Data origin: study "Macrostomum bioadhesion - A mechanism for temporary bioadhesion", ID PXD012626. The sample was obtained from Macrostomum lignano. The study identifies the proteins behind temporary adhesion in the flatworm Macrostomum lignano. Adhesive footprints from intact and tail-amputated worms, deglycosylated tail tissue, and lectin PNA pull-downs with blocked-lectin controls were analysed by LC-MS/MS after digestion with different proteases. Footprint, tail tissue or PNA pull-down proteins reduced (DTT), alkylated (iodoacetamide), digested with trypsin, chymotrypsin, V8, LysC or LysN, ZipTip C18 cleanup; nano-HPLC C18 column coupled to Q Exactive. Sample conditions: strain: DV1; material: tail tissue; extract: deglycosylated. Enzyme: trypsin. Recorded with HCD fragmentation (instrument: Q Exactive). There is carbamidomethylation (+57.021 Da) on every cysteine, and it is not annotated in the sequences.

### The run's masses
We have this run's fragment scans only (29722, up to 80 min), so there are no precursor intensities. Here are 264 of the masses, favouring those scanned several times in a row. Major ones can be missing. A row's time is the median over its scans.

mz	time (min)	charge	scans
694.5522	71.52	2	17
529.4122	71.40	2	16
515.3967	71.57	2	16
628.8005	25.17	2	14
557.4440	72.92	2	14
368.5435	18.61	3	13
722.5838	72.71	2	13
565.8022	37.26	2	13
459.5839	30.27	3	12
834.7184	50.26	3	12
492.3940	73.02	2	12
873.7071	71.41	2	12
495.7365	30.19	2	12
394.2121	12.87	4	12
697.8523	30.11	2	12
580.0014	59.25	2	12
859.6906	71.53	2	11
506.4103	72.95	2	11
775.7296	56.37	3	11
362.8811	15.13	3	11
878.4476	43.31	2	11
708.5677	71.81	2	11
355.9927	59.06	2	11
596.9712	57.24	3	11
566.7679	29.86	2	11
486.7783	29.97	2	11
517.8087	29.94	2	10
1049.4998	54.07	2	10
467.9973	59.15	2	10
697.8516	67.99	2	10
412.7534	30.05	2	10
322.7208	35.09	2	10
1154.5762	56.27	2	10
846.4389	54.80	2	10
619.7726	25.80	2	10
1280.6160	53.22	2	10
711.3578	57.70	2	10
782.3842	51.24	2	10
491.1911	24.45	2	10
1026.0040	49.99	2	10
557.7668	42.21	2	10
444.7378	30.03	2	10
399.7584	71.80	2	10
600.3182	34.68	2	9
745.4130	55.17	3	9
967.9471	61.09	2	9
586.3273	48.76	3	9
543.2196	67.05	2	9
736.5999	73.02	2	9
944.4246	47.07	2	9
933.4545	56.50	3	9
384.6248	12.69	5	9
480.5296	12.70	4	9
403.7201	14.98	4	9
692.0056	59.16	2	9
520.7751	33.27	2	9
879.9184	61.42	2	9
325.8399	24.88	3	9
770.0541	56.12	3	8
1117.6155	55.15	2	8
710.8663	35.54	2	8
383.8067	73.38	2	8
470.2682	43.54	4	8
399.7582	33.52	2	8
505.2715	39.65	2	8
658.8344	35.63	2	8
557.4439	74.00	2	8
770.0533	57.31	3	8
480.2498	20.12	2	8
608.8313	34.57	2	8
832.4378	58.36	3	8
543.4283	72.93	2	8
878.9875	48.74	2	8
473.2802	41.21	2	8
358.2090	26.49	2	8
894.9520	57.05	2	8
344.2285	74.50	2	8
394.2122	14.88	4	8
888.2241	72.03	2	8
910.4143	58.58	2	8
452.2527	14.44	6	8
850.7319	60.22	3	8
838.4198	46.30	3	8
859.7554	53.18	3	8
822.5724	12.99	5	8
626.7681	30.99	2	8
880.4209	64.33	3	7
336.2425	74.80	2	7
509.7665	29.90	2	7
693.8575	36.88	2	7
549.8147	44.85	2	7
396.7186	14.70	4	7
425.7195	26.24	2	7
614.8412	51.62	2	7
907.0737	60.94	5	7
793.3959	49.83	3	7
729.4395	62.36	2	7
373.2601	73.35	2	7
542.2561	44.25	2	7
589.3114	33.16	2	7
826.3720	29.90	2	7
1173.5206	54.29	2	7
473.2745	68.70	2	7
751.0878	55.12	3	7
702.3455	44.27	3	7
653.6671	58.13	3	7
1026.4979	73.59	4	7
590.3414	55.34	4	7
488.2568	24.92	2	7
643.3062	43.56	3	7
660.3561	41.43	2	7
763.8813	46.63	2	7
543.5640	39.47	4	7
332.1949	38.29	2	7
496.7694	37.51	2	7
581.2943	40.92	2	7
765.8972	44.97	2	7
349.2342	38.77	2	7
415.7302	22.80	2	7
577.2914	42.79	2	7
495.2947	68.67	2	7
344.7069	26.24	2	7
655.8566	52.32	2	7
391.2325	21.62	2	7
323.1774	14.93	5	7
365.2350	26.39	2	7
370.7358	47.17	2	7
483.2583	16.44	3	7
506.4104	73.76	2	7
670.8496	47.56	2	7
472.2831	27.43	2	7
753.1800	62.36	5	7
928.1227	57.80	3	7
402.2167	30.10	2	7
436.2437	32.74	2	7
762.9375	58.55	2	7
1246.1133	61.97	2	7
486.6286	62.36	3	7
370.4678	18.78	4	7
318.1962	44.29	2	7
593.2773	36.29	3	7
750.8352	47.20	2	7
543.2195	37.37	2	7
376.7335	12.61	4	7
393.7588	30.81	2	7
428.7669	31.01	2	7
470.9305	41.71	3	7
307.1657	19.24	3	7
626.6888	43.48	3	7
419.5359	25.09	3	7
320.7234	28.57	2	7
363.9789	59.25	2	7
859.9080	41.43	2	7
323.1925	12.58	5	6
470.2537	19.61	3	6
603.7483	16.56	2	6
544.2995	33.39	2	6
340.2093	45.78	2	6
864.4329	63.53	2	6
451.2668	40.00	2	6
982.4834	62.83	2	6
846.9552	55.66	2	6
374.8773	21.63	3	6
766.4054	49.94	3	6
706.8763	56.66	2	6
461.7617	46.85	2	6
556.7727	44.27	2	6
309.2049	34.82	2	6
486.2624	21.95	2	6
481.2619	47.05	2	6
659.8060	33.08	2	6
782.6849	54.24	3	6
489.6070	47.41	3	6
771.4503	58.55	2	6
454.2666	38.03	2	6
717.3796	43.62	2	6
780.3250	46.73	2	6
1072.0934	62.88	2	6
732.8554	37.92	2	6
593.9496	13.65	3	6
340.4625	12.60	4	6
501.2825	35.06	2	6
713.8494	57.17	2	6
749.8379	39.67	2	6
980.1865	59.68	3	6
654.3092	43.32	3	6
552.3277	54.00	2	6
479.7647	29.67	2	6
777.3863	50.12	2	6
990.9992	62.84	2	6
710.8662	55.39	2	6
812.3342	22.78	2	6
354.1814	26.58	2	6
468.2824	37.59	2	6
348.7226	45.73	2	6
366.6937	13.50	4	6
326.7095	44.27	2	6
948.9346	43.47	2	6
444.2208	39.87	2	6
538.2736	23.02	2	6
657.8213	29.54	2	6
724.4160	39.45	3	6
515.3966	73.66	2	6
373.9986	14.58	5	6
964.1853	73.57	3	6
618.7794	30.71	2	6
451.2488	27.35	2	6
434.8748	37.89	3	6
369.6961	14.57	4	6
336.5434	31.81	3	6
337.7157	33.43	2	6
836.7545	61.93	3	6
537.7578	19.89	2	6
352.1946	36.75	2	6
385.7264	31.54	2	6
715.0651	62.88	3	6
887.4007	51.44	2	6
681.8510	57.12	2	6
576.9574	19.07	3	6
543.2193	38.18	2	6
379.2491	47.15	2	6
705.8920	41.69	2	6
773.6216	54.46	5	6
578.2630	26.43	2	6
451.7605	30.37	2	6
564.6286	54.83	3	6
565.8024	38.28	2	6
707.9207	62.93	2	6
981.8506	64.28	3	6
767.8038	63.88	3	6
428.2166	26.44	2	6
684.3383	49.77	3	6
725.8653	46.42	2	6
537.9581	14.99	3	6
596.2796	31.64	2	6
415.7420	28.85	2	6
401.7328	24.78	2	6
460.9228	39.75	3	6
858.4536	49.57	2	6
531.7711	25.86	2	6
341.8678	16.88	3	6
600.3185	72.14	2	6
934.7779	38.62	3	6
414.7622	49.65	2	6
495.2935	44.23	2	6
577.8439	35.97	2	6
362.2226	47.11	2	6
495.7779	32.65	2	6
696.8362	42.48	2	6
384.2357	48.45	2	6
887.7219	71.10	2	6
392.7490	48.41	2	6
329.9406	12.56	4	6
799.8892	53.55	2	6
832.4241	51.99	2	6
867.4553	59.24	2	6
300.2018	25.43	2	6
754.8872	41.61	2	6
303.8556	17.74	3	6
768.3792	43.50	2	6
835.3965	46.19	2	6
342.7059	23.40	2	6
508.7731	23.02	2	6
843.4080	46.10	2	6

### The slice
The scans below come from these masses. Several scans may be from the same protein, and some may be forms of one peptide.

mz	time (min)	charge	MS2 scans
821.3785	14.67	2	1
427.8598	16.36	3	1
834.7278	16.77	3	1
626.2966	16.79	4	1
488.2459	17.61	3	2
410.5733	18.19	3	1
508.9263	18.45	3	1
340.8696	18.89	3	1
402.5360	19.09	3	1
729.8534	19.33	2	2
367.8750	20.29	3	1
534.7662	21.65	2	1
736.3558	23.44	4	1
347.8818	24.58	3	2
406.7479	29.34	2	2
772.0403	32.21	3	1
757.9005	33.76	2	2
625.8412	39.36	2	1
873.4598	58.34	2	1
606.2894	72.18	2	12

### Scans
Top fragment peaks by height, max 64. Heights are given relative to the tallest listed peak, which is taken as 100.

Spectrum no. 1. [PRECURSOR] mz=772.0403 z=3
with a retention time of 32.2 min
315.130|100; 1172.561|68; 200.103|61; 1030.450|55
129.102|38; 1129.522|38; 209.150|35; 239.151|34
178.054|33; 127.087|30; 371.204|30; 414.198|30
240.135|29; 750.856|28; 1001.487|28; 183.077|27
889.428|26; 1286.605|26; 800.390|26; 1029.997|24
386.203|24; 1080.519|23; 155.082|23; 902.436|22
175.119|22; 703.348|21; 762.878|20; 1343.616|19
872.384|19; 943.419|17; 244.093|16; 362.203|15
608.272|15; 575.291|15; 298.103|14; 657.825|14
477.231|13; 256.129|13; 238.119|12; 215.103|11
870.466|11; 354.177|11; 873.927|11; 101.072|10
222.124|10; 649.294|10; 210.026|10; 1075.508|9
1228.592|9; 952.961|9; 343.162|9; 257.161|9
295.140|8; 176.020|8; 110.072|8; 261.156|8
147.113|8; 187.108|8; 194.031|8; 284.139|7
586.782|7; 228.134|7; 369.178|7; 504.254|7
Peptide: GPTGPTGFVGESGAP[+15.9949]GELGRP[+15.9949]GER
Probability correct: 0.25
Could also be: -
From: Fibrillar collagen NC1 domain-containing protein (A0A1I8FYA0), if the peptide is right
Peaks accounted for:
127.087	a2
155.082	b2
175.119	y1
228.134	a3
238.119	b3-H2O
256.129	b3
295.140	b4-H2O
657.825	y13 2+
750.856	y15 2+
800.390	y16 2+
873.927	y17 2+
902.436	y18 2+
952.961	y19 2+
1001.487	y20 2+
1029.997	y21 2+
1080.519	y22 2+

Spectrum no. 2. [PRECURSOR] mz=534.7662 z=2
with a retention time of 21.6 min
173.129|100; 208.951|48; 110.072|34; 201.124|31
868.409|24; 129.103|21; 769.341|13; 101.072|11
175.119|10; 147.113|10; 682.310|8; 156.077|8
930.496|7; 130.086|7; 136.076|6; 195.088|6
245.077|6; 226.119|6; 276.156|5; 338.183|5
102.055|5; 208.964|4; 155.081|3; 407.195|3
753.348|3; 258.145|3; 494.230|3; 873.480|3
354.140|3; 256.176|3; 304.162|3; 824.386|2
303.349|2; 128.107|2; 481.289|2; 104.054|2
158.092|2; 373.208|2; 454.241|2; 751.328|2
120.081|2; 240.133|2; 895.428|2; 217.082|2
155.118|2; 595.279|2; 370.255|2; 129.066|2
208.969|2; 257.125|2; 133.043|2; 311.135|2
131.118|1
Peptide: TVVSSTSMEK
Probability correct: 0.99
Could also be: -
From: VWFA domain-containing protein (A0A1I8G8D6)
Peaks accounted for:
102.055	imm(E)
104.054	imm(M)
129.103	y1-H2O
130.086	y1-NH3
147.113	y1
173.129	a2
201.124	b2
258.145	y2-H2O
276.156	y2
373.208	int. VVSS
407.195	y3
494.230	y4
595.279	y5
682.310	y6
751.328	y7-H2O
769.341	y7
868.409	y8

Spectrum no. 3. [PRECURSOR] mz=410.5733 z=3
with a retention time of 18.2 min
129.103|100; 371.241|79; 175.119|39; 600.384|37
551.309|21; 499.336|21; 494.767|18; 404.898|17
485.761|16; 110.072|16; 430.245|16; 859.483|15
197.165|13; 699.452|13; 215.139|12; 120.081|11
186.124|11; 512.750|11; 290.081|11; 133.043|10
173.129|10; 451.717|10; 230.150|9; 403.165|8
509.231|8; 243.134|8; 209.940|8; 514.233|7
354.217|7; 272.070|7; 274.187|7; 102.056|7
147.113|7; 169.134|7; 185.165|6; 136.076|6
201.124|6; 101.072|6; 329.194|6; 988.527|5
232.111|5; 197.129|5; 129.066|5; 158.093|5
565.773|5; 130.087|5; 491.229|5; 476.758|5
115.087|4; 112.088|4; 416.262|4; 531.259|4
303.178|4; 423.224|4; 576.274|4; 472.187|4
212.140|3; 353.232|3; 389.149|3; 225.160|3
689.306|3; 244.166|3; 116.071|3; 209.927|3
Peptide: KIECVTKPVR
Probability correct: 0.99
Could also be: -
From: VWFA domain-containing protein (A0A1I8G8D6)
Peaks accounted for:
102.056	imm(E)
112.088	imm(R-NH3)
133.043	imm(C(cam))
158.093	y1-NH3
169.134	int. PV-CO
173.129	int. VT-CO
175.119	y1
186.124	y3 2+
197.129	int. PV
201.124	int. VT
212.140	int. TK-H2O
215.139	int. IE-CO
225.160	b2-NH3
230.150	int. TK
243.134	int. IE
272.070	int. EC-H2O
274.187	y2
290.081	int. EC
353.232	y3-H2O
354.217	y3-NH3
371.241	y3
389.149	int. ECV
403.165	int. IEC
404.898	p-NH3 3+
485.761	y8-H2O 2+
494.767	y8 2+
499.336	y4
514.233	b4-NH3
531.259	b4
551.309	y9 2+
600.384	y5
699.452	y6
988.527	y8

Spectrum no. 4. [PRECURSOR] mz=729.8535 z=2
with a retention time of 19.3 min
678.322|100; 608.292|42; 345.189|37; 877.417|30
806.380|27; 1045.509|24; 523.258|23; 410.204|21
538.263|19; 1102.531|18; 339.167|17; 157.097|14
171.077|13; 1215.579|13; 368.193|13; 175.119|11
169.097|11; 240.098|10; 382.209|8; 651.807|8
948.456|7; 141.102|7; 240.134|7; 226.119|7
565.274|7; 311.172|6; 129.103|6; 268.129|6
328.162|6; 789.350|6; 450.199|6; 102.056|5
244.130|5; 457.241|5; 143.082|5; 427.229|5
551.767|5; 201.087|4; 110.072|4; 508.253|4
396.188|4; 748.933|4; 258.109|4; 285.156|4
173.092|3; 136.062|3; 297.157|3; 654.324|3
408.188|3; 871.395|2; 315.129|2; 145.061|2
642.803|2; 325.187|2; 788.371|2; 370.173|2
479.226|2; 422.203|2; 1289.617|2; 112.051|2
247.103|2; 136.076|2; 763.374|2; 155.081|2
Peptide: VGSP[+15.9949]GPAAQP[+15.9949]GYP[+15.9949]GR
Probability correct: 0.75
Could also be: -
From: Fibrillar collagen NC1 domain-containing protein (A0A1I8FYA0), if the peptide is right
Peaks accounted for:
129.103	a2
136.076	imm(Y)
141.102	int. PA-CO
143.082	int. AA
145.061	int. GS
155.081	int. GP
157.097	b2
169.097	int. PA
171.077	int. P[+15.9949]G
173.092	int. SP[+15.9949]-CO
175.119	y1
201.087	int. SP[+15.9949]
226.119	b3-H2O
240.098	int. GSP[+15.9949]-H2O
240.134	int. PAA
244.130	b3
258.109	int. GSP[+15.9949]
268.129	int. P[+15.9949]GP
297.157	int. GPAA
315.129	int. GSP[+15.9949]G
328.162	y3-NH3
339.167	b4-H2O
345.189	y3
368.193	int. PAAQ
370.173	int. AQP[+15.9949]G
396.188	b5-H2O
410.204	int. P[+15.9949]GPAA
508.253	y4
523.258	y10 2+
538.263	int. P[+15.9949]GPAAQ
551.767	y11 2+
565.274	y5
608.292	y12 2+
642.803	y13-H2O 2+
651.807	y13 2+
678.322	y6
763.374	b9-H2O
789.350	y7-NH3
806.380	y7
877.417	y8
948.456	y9
1045.509	y10
1102.531	y11
1215.579	y12

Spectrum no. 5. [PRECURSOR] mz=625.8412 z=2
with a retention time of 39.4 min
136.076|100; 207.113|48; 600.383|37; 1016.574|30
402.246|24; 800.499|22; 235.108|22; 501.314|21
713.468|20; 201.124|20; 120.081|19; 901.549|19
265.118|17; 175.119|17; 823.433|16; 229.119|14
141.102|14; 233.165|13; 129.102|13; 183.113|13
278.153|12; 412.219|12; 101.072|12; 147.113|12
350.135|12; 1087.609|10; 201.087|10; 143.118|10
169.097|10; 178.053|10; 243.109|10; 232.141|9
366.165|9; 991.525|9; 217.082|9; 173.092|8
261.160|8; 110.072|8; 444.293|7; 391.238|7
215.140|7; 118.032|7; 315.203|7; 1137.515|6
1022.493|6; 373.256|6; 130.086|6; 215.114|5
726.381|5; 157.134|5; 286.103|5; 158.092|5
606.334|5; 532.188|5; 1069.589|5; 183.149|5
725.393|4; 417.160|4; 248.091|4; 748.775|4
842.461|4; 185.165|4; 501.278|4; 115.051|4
Peptide: YADTSIVVGIGR
Probability correct: 0.99
Could also be: -
From: VWFA domain-containing protein (A0A1I8G8D6)
Peaks accounted for:
136.076	imm(Y)
158.092	y1-NH3
175.119	y1
183.113	int. SI-H2O
201.124	int. SI
207.113	a2
215.114	y2-NH3
217.082	int. DT
232.141	y2
235.108	b2
350.135	b3
402.246	y4
501.314	y5
600.383	y6
713.468	y7
800.499	y8
901.549	y9
1016.574	y10
1087.609	y11

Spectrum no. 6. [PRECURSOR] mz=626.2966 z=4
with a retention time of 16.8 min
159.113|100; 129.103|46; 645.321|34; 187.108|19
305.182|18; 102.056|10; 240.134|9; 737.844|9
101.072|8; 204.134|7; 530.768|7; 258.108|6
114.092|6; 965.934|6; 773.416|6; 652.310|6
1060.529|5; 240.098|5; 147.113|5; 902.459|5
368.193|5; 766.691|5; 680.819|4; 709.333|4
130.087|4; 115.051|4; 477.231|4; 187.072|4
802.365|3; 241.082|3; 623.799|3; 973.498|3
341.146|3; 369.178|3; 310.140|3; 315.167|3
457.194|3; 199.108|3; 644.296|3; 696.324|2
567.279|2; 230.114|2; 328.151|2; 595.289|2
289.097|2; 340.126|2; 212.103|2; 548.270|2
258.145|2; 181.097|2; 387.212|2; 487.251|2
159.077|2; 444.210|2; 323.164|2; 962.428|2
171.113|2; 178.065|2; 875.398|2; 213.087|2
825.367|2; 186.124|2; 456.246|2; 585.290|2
Peptide: SVQEKPTEEGGGGGESAEKPAGDTGK
Probability correct: 0.99
Could also be: -
From: Uncharacterized protein (BOX15_Mlig010909g1, A0A267G6H8)
Peaks accounted for:
101.072	imm(Q)
102.056	imm(E)
115.051	int. GG
129.103	y1-H2O
130.087	y1-NH3
147.113	y1
159.077	int. SA
159.113	a2
171.113	int. PT-CO
181.097	int. PT-H2O
186.124	y2-H2O
187.072	int. EG
187.108	b2
199.108	int. PT
204.134	y2
230.114	y5-H2O 2+
240.098	int. QE-H2O
240.134	int. EK-H2O
258.108	int. QE
258.145	int. EK
305.182	y3
310.140	int. PTE-H2O
315.167	b3
323.164	y7 2+
328.151	int. PTE
341.146	int. PAGD
387.212	y8 2+
444.210	b4
456.246	int. EKPT
457.194	int. PTEE
477.231	y5
487.251	y10 2+
530.768	y11 2+
548.270	y6
595.289	y12 2+
623.799	y13 2+
644.296	y21 3+
645.321	y7
652.310	y14 2+
680.819	y15 2+
709.333	y16 2+
737.844	y17 2+
773.416	y8
802.365	y18 2+
902.459	y9
965.934	y21 2+
973.498	y10
1060.529	y11

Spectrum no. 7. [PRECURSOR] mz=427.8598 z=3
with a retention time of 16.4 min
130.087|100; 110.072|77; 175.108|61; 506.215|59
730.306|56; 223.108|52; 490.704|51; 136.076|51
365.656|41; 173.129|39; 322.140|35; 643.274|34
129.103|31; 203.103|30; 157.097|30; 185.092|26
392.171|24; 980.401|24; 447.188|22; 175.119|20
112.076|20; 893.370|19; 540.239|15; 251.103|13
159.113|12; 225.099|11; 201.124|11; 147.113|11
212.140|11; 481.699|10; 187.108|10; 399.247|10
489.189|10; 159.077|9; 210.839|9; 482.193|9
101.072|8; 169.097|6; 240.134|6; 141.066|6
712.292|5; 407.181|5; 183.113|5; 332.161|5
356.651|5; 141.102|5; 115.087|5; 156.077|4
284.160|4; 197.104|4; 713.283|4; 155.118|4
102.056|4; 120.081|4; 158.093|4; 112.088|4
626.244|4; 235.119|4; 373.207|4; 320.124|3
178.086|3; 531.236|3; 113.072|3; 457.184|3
Peptide: TTVSYSHNGCR
Probability correct: 0.99
Could also be: -
From: VWFA domain-containing protein (A0A1I8G8D6)
Peaks accounted for:
110.072	imm(H)
112.088	imm(R-NH3)
136.076	imm(Y)
158.093	y1-NH3
159.113	int. VS-CO
169.097	int. VS-H2O
173.129	int. TV-CO
175.108	a2
175.119	y1
183.113	int. TV-H2O
185.092	b2-H2O
187.108	int. VS
197.104	int. SH-CO
201.124	int. TV
203.103	b2
223.108	int. SY-CO
225.099	int. SH
251.103	int. SY
284.160	b3-H2O
322.140	y5 2+
356.651	y6-H2O 2+
365.656	y6 2+
392.171	y3
447.188	y7 2+
481.699	y8-H2O 2+
482.193	y8-NH3 2+
489.189	y4-NH3
490.704	y8 2+
506.215	y4
531.236	y9-H2O 2+
540.239	y9 2+
626.244	y5-NH3
643.274	y5
712.292	y6-H2O
713.283	y6-NH3
730.306	y6
893.370	y7
980.401	y8

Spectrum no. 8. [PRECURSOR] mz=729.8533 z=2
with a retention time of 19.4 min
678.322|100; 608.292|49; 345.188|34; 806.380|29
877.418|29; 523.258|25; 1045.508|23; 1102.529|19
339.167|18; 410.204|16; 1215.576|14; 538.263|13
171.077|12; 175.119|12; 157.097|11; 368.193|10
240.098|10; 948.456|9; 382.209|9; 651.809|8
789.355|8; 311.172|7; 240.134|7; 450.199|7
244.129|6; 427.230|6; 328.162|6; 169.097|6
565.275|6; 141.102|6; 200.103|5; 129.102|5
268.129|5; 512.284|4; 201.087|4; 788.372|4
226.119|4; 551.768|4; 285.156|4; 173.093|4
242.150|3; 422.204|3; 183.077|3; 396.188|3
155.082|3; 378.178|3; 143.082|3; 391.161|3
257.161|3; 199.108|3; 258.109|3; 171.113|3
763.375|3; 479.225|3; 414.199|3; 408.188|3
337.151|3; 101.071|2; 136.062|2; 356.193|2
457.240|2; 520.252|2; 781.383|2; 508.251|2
Peptide: VGSP[+15.9949]GPAAQP[+15.9949]GYP[+15.9949]GR
Probability correct: 0.75
Could also be: -
From: Fibrillar collagen NC1 domain-containing protein (A0A1I8FYA0), if the peptide is right
Peaks accounted for:
101.071	imm(Q)
129.102	a2
141.102	int. PA-CO
143.082	int. AA
155.082	int. GP
157.097	b2
169.097	int. PA
171.077	int. P[+15.9949]G
173.093	int. SP[+15.9949]-CO
175.119	y1
183.077	int. SP[+15.9949]-H2O
200.103	int. AQ
201.087	int. SP[+15.9949]
226.119	b3-H2O
240.098	int. GSP[+15.9949]-H2O
240.134	int. PAA
244.129	b3
258.109	int. GSP[+15.9949]
268.129	int. P[+15.9949]GP
328.162	y3-NH3
339.167	b4-H2O
345.188	y3
368.193	int. PAAQ
391.161	int. GYP[+15.9949]G
396.188	b5-H2O
410.204	int. P[+15.9949]GPAA
414.199	b5
508.251	y4
523.258	y10 2+
538.263	int. P[+15.9949]GPAAQ
551.768	y11 2+
565.275	y5
608.292	y12 2+
651.809	y13 2+
678.322	y6
763.375	b9-H2O
781.383	b9
789.355	y7-NH3
806.380	y7
877.418	y8
948.456	y9
1045.508	y10
1102.529	y11
1215.576	y12

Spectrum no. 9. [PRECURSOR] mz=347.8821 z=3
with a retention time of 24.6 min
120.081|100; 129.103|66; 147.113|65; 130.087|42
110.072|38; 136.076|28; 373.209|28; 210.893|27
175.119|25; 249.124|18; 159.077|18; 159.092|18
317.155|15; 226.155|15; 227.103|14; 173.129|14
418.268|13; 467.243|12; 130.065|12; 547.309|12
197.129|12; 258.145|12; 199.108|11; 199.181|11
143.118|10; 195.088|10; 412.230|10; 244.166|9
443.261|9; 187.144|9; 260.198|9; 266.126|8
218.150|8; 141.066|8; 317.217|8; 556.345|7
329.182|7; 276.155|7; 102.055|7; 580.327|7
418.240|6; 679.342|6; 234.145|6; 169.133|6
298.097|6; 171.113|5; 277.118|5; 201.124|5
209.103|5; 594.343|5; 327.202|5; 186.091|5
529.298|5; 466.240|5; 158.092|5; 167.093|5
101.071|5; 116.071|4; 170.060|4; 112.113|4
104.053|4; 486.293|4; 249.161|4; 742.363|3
Peptide: TKGGVLLPEK
Probability correct: 0.99
Could also be: -
From: 10 kDa heat shock protein, mitochondrial (A0A1I8INI9)
Peaks accounted for:
102.055	imm(E)
129.103	y1-H2O
130.087	y1-NH3
147.113	y1
258.145	y2-H2O
276.155	y2
327.202	int. GGVL
373.209	y3
443.261	b5
486.293	y4
556.345	b6

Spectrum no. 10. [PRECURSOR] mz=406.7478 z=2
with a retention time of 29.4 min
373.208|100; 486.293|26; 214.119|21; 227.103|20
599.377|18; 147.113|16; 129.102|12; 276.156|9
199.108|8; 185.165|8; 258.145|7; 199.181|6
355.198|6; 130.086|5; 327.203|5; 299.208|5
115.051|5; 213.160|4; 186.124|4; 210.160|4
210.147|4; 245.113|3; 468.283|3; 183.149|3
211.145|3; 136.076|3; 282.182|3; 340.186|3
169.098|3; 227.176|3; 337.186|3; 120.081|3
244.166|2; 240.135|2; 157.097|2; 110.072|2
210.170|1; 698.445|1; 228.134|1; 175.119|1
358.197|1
Relative to scan 9, the neutral mass is about 229.14 Da lighter. Shared peaks include scan 9's y1, y2, y3 and y4. Shifted by that mass: that scan's b5 to 214.119 (b3 here), b6 to 327.203 (b4 here).
Peptide: GGVLLPEK
Probability correct: 0.99
Could also be: -
From: 10 kDa heat shock protein, mitochondrial (A0A1I8INI9)
Peaks accounted for:
115.051	b2
129.102	y1-H2O
130.086	y1-NH3
147.113	y1
157.097	int. GV
183.149	int. LP-CO
185.165	int. VL-CO
186.124	a3
199.108	int. PE-CO
199.181	int. LL-CO
211.145	int. LP
213.160	int. VL
214.119	b3
227.103	int. PE
227.176	int. LL
258.145	y2-H2O
276.156	y2
299.208	a4
327.203	b4
340.186	int. LPE
355.198	y3-H2O
373.208	y3
468.283	y4-H2O
486.293	y4
599.377	y5
698.445	y6

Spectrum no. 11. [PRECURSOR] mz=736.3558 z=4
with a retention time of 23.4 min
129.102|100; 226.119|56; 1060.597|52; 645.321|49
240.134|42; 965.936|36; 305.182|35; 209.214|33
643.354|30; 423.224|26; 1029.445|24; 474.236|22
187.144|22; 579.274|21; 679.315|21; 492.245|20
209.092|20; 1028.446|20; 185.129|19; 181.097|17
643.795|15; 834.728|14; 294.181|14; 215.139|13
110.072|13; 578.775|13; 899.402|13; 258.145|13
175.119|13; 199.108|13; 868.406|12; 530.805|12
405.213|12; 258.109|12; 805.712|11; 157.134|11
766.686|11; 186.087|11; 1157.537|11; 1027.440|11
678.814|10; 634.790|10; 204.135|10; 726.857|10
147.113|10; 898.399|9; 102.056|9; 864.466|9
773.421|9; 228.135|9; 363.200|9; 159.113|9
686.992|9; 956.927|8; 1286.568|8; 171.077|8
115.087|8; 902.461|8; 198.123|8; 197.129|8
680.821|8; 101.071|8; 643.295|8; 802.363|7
Relative to scan 6, this peptide measures about 440.24 Da heavier. The peaks in common include scan 6's y2, y3, y7, y8, y9, y15 2+, y18 2+ and y21 2+.
Peptide: EPLTSVQEKPTEEGGGGGESAEKPAGDTGK
Probability correct: 0.90
Could also be: -
From: Uncharacterized protein (BOX15_Mlig010909g1, A0A267G6H8)
Peaks accounted for:
101.071	imm(Q)
102.056	a1
129.102	y1-H2O
147.113	y1
199.108	a2
204.135	y2
209.092	b2-H2O
226.119	int. PAG
305.182	y3
423.224	b4-H2O
643.795	y14-NH3 2+
645.321	y7
680.821	y15 2+
686.992	y22 3+
773.421	y8
802.363	y18 2+
805.712	y25 3+
834.728	y26 3+
868.406	y27 3+
902.461	y9
956.927	y21-H2O 2+
965.936	y21 2+

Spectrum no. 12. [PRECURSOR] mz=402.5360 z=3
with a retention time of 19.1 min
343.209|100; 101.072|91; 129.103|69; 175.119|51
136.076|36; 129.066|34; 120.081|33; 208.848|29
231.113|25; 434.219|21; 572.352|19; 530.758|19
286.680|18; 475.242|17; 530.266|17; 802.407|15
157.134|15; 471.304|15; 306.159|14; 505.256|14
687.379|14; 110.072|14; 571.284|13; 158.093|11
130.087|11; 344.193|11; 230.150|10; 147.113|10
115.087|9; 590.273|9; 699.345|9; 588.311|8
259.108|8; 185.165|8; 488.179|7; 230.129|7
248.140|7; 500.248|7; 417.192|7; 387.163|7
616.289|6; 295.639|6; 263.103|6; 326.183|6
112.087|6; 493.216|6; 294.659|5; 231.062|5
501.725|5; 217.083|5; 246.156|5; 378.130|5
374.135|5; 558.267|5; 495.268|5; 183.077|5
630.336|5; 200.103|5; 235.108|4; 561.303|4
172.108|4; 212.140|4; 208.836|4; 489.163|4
Peptide: QQFDADLAAAR
Probability correct: 0.99
Could also be: -
From: peptidylprolyl isomerase (BOX15_Mlig012987g1, A0A267ERF0)
Peaks accounted for:
101.072	a1
112.087	imm(R-NH3)
120.081	imm(F)
158.093	y1-NH3
175.119	y1
246.156	y2
344.193	y7 2+
387.163	b3-NH3
475.242	y9 2+
530.266	y10-H2O 2+
530.758	y10-NH3 2+
687.379	y7
802.407	y8

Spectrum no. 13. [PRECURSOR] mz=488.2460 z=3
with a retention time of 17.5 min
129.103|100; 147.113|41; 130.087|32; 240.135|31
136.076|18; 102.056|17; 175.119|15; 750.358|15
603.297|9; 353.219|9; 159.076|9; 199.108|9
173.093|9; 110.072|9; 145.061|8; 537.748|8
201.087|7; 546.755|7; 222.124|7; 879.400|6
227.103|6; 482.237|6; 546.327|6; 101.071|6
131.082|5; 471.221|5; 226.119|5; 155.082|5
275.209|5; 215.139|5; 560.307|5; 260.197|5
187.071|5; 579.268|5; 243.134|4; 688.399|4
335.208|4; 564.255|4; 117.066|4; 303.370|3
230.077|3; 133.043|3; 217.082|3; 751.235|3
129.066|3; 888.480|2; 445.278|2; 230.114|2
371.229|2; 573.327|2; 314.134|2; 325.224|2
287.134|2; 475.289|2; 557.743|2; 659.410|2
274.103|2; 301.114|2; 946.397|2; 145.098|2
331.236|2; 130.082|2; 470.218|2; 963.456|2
Peptide: EKIECDKDNAIK
Probability correct: 0.99
Could also be: -
From: VWFA domain-containing protein (A0A1I8G8D6)
Peaks accounted for:
102.056	a1
129.103	y1-H2O
130.087	y1-NH3
133.043	imm(C(cam))
147.113	y1
240.135	b2-H2O
260.197	y2
301.114	int. DNA
331.236	y3
353.219	b3-H2O
371.229	b3
445.278	y4
482.237	y8 2+
537.748	y9-H2O 2+
546.755	y9 2+
557.743	b9-H2O 2+
560.307	y5
603.297	y10 2+
688.399	y6
963.456	y8

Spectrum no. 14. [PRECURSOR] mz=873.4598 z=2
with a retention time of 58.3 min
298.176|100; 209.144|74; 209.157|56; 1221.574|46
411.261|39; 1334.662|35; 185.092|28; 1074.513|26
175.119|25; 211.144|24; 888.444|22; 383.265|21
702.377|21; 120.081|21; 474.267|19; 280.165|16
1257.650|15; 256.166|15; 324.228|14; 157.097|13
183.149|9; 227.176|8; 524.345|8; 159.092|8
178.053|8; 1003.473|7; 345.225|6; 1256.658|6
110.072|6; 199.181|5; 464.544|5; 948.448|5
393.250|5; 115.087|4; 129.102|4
Peptide: SPLIIFADADLDEAVR picked at isotope +1
Probability correct: 0.99
Could also be: -
From: 10 kDa heat shock protein, mitochondrial (A0A1I8INI9)
Peaks accounted for:
120.081	imm(F)
157.097	a2
175.119	y1
183.149	int. PL-CO
185.092	b2
199.181	int. LI-CO
211.144	int. PL
227.176	int. LI
280.165	b3-H2O
298.176	b3
324.228	int. PLI
345.225	y3
383.265	a4
393.250	b4-H2O
411.261	b4
474.267	y4
524.345	b5
702.377	y6
888.444	y8
1003.473	y9
1074.513	y10
1221.574	y11
1334.662	y12

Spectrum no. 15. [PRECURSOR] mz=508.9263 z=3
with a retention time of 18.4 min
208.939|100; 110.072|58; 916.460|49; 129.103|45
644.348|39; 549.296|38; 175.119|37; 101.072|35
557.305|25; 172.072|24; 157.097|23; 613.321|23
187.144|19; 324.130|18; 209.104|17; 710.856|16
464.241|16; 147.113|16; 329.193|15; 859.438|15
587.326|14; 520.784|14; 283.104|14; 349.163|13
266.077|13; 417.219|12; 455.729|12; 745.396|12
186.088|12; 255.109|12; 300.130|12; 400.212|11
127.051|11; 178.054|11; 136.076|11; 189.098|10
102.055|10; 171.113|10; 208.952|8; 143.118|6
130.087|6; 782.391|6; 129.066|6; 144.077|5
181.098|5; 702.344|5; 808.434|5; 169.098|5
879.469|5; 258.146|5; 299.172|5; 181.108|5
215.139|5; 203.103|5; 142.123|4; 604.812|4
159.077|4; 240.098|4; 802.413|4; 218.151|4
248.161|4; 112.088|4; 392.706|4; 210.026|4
Peptide: NGQQGLQGEAGRPGR
Probability correct: 0.99
Could also be: -
From: Fibrillar collagen NC1 domain-containing protein (A0A1I8FYA0)
Peaks accounted for:
101.072	imm(Q)
102.055	imm(E)
112.088	imm(R-NH3)
144.077	a2
172.072	b2
175.119	y1
283.104	b3-NH3
299.172	int. QGL
300.130	b3
329.193	y3
400.212	y8 2+
455.729	y9-NH3 2+
464.241	y9 2+
520.784	y10 2+
549.296	y11 2+
604.812	y12-NH3 2+
613.321	y12 2+
782.391	y8-NH3

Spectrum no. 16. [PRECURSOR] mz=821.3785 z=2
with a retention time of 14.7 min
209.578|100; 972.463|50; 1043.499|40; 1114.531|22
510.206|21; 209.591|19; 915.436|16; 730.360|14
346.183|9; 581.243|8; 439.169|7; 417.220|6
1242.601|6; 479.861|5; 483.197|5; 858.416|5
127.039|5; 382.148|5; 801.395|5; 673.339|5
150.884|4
Peptide: GGGGGGGGAAAGGGAGGGAAAGGGR
Probability correct: 0.90
Could also be: -
From: Kinesin-like protein (A0A1I8I6U1)
Peaks accounted for:
346.183	y4
382.148	b7-H2O
417.220	y5
439.169	b8-H2O
510.206	b9-H2O
581.243	b10-H2O
673.339	y9
730.360	y10
801.395	y11
858.416	y12
915.436	y13
972.463	y14
1043.499	y15
1114.531	y16
1242.601	y18

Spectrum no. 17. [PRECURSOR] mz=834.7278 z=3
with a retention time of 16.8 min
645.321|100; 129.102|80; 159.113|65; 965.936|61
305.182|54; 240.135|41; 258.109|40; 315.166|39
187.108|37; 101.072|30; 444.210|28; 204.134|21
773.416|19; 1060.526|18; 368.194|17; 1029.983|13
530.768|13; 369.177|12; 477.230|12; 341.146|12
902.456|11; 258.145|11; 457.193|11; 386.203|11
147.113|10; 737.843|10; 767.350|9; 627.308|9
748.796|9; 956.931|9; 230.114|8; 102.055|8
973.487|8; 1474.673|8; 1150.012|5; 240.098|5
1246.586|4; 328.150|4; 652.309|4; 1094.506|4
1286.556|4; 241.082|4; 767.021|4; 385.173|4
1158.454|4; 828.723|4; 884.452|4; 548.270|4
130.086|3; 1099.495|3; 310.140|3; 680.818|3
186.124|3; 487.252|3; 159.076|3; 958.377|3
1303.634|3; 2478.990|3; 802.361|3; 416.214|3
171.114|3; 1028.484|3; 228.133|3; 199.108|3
Same neutral mass as scan 6, at another charge and at about the same time. Recurring here: scan 6's y10 2+, y11, y11 2+, y14 2+, y15 2+, y17 2+, y18 2+ and y21 2+.
Peptide: SVQEKPTEEGGGGGESAEKPAGDTGK
Probability correct: 0.99
Could also be: -
From: Uncharacterized protein (BOX15_Mlig010909g1, A0A267G6H8)
Peaks accounted for:
101.072	imm(Q)
102.055	imm(E)
129.102	y1-H2O
130.086	y1-NH3
147.113	y1
159.076	int. SA
159.113	a2
171.114	int. PT-CO
186.124	y2-H2O
187.108	b2
199.108	int. PT
204.134	y2
228.133	int. VQ
230.114	y5-H2O 2+
240.098	int. QE-H2O
240.135	int. EK-H2O
258.109	int. QE
258.145	int. EK
305.182	y3
310.140	int. PTE-H2O
315.166	b3
328.150	int. PTE
341.146	int. PAGD
368.194	int. QEK-H2O
386.203	int. QEK
416.214	a4
444.210	b4
457.193	int. PTEE
477.230	y5
487.252	y10 2+
530.768	y11 2+
548.270	y6
627.308	y7-H2O
645.321	y7
652.309	y14 2+
680.818	y15 2+
737.843	y17 2+
773.416	y8
802.361	y18 2+
828.723	p-H2O 3+
884.452	y9-H2O
902.456	y9
956.931	y21-H2O 2+
965.936	y21 2+
973.487	y10
1028.484	b9
1029.983	y22 2+
1060.526	y11
1094.506	y23 2+
1099.495	b23 2+
1150.012	b24 2+
1246.586	y13
1474.673	y17

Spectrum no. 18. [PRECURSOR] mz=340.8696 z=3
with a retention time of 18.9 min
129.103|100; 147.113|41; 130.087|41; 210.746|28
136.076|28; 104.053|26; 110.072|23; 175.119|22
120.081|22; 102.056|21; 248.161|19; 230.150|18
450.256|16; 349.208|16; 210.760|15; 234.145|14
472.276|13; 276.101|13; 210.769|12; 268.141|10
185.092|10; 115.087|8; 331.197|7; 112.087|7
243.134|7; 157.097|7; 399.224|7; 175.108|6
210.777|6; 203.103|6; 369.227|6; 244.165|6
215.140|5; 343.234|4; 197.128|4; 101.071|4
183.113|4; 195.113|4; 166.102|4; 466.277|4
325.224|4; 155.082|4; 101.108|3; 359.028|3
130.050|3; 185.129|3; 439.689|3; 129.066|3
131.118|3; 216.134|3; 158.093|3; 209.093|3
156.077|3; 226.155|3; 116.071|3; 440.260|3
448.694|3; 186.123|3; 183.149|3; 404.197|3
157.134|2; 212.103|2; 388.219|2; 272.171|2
Peptide: TKIEVTTTK
Probability correct: 0.99
Could also be: -
From: VWFA domain-containing protein (A0A1I8G8D6)
Peaks accounted for:
101.108	imm(K)
102.056	imm(E)
116.071	y2-NH3 2+
129.103	y1-H2O
130.087	y1-NH3
147.113	y1
166.102	y3-H2O 2+
175.108	y3 2+
230.150	b2
248.161	y2
325.224	b3-H2O
331.197	y3-H2O
343.234	b3
349.208	y3
450.256	y4
472.276	b4

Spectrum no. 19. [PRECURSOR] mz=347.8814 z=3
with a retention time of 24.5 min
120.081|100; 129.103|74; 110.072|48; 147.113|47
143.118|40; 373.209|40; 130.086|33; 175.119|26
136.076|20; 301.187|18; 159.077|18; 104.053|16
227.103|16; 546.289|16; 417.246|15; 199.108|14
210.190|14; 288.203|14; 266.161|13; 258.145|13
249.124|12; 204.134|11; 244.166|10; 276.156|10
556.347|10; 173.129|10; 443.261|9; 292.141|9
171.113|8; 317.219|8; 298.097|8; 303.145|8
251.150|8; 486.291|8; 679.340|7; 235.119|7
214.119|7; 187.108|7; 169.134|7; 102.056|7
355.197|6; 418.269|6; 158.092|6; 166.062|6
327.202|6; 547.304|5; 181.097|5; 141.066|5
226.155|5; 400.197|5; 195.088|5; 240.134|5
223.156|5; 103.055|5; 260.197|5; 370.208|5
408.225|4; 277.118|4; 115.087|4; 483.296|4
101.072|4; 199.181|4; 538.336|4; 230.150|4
The same precursor as scan 9 and at about the same time. Recurring here: that scan's b5, b6, y1, y2, y3 and y4.
Peptide: TKGGVLLPEK
Probability correct: 0.99
Could also be: -
From: 10 kDa heat shock protein, mitochondrial (A0A1I8INI9)
Peaks accounted for:
102.056	imm(E)
129.103	y1-H2O
130.086	y1-NH3
147.113	y1
187.108	y3 2+
214.119	int. GGV
230.150	b2
258.145	y2-H2O
276.156	y2
327.202	int. GGVL
355.197	y3-H2O
373.209	y3
443.261	b5
486.291	y4
538.336	b6-H2O
556.347	b6

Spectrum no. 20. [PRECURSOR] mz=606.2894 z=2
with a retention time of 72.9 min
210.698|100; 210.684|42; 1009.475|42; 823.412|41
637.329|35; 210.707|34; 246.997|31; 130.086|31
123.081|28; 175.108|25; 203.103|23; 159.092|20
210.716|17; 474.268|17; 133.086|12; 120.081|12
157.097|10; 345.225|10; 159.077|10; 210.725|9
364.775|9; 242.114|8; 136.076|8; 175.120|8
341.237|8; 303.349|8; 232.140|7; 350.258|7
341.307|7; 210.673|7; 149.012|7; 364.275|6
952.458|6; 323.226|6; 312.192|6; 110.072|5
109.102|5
Peptide: unknown

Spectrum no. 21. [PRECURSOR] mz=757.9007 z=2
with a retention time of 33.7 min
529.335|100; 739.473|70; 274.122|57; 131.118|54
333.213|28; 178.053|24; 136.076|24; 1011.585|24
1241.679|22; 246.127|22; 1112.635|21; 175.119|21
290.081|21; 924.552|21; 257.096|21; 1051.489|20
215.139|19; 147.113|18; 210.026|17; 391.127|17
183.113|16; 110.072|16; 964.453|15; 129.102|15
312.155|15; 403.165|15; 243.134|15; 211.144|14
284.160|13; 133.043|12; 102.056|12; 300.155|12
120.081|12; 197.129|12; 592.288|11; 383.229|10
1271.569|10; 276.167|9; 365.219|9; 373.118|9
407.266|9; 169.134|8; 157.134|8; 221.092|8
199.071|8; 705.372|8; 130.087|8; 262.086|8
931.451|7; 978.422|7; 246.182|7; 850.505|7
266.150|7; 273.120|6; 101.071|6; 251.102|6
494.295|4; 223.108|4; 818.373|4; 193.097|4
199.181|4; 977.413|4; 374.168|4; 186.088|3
Peptide: LCETSGQPLPVSVK
Probability correct: 0.99
Could also be: -
From: 10 kDa heat shock protein, mitochondrial (A0A1I8INI9)
Peaks accounted for:
101.071	imm(Q)
102.056	imm(E)
129.102	y1-H2O
130.087	y1-NH3
133.043	imm(C(cam))
147.113	y1
169.134	int. PV-CO
186.088	int. GQ
197.129	int. PV
211.144	int. PL
246.127	a2
246.182	y2
262.086	int. CE-CO
266.150	int. PVS-H2O
273.120	int. SGQ
274.122	b2
284.160	int. PVS
290.081	int. CE
333.213	y3
373.118	int. CET-H2O
374.168	int. TSGQ
383.229	int. PVSV
391.127	int. CET
403.165	b3
407.266	int. PLPV
494.295	int. PLPVS
529.335	y5
739.473	y7
850.505	y8-NH3
924.552	y9
1011.585	y10
1112.635	y11
1241.679	y12

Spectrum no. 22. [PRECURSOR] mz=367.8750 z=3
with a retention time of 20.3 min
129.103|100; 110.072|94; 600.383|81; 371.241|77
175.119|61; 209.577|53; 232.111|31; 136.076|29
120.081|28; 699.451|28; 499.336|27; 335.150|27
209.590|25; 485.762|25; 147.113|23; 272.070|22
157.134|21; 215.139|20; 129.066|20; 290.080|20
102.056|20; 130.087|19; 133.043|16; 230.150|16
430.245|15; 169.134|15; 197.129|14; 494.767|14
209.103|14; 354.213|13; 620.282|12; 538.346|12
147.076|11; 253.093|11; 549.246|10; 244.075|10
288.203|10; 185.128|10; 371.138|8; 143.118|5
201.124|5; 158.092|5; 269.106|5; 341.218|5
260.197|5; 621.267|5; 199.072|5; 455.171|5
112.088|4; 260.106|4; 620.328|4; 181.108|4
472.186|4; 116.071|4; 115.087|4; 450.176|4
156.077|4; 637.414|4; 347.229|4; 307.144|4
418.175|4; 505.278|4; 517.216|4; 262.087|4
Relative to scan 3, the neutral mass is about 128.09 Da lighter. The peaks in common include that scan's y1, y3, y4, y5, y6 and y8 2+.
Peptide: IECVTKPVR
Probability correct: 0.99
Could also be: -
From: VWFA domain-containing protein (A0A1I8G8D6)
Peaks accounted for:
102.056	imm(E)
112.088	imm(R-NH3)
133.043	imm(C(cam))
158.092	y1-NH3
175.119	y1
215.139	a2
354.213	y3-NH3
371.241	y3
430.245	y7 2+
485.762	y8-H2O 2+
494.767	y8 2+
499.336	y4
600.383	y5
699.451	y6

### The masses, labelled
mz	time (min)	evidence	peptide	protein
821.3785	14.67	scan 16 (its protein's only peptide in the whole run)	GGGGGGGGAAAGGGAGGGAAAGGGR	Kinesin-like protein (A0A1I8I6U1) (rests on one peptide)
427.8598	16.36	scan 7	TTVSYSHNGCR	VWFA domain-containing protein (A0A1I8G8D6)
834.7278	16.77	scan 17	SVQEKPTEEGGGGGESAEKPAGDTGK	Uncharacterized protein (A0A267G6H8)
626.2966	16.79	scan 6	SVQEKPTEEGGGGGESAEKPAGDTGK	Uncharacterized protein (A0A267G6H8)
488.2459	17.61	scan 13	EKIECDKDNAIK	VWFA domain-containing protein (A0A1I8G8D6)
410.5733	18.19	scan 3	KIECVTKPVR	VWFA domain-containing protein (A0A1I8G8D6)
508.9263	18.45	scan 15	NGQQGLQGEAGRPGR	Fibrillar collagen NC1 domain-containing protein (A0A1I8FYA0)
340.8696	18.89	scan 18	TKIEVTTTK	VWFA domain-containing protein (A0A1I8G8D6)
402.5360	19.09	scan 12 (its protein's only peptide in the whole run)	QQFDADLAAAR	peptidylprolyl isomerase (A0A267ERF0) (rests on one peptide)
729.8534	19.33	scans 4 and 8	VGSP[+15.9949]GPAAQP[+15.9949]GYP[+15.9949]GR (uncertain)	Fibrillar collagen NC1 domain-containing protein (A0A1I8FYA0), if the peptide is right
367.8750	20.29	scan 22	IECVTKPVR	VWFA domain-containing protein (A0A1I8G8D6)
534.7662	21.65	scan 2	TVVSSTSMEK	VWFA domain-containing protein (A0A1I8G8D6)
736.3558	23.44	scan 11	EPLTSVQEKPTEEGGGGGESAEKPAGDTGK	Uncharacterized protein (A0A267G6H8)
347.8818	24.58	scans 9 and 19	TKGGVLLPEK	10 kDa heat shock protein, mitochondrial (A0A1I8INI9)
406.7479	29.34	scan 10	GGVLLPEK	10 kDa heat shock protein, mitochondrial (A0A1I8INI9)
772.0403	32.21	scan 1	GPTGPTGFVGESGAP[+15.9949]GELGRP[+15.9949]GER (only a guess)	Fibrillar collagen NC1 domain-containing protein (A0A1I8FYA0), if the peptide is right
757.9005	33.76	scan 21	LCETSGQPLPVSVK	10 kDa heat shock protein, mitochondrial (A0A1I8INI9)
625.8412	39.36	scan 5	YADTSIVVGIGR	VWFA domain-containing protein (A0A1I8G8D6)
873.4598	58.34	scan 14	SPLIIFADADLDEAVR picked at isotope +1	10 kDa heat shock protein, mitochondrial (A0A1I8INI9)
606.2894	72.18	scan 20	unknown	-

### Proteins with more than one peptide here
- Scans 2, 3, 5, 7, 13, 18 and 22: 7 peptides of VWFA domain-containing protein (A0A1I8G8D6). These scans cover residues 102-110, 179-188, 1399-1408, 1908-1918, 2526-2537 and 3587-3598 of its 6131 residues.
- Scans 6, 11 and 17: 2 peptides of Uncharacterized protein (BOX15_Mlig010909g1, A0A267G6H8). These scans cover residues 83-112 of its 118 residues.
- Scans 9, 10, 14, 19 and 21: 4 peptides of 10 kDa heat shock protein, mitochondrial (A0A1I8INI9). These scans cover residues 31-40, 58-71 and 380-395 of its 976 residues.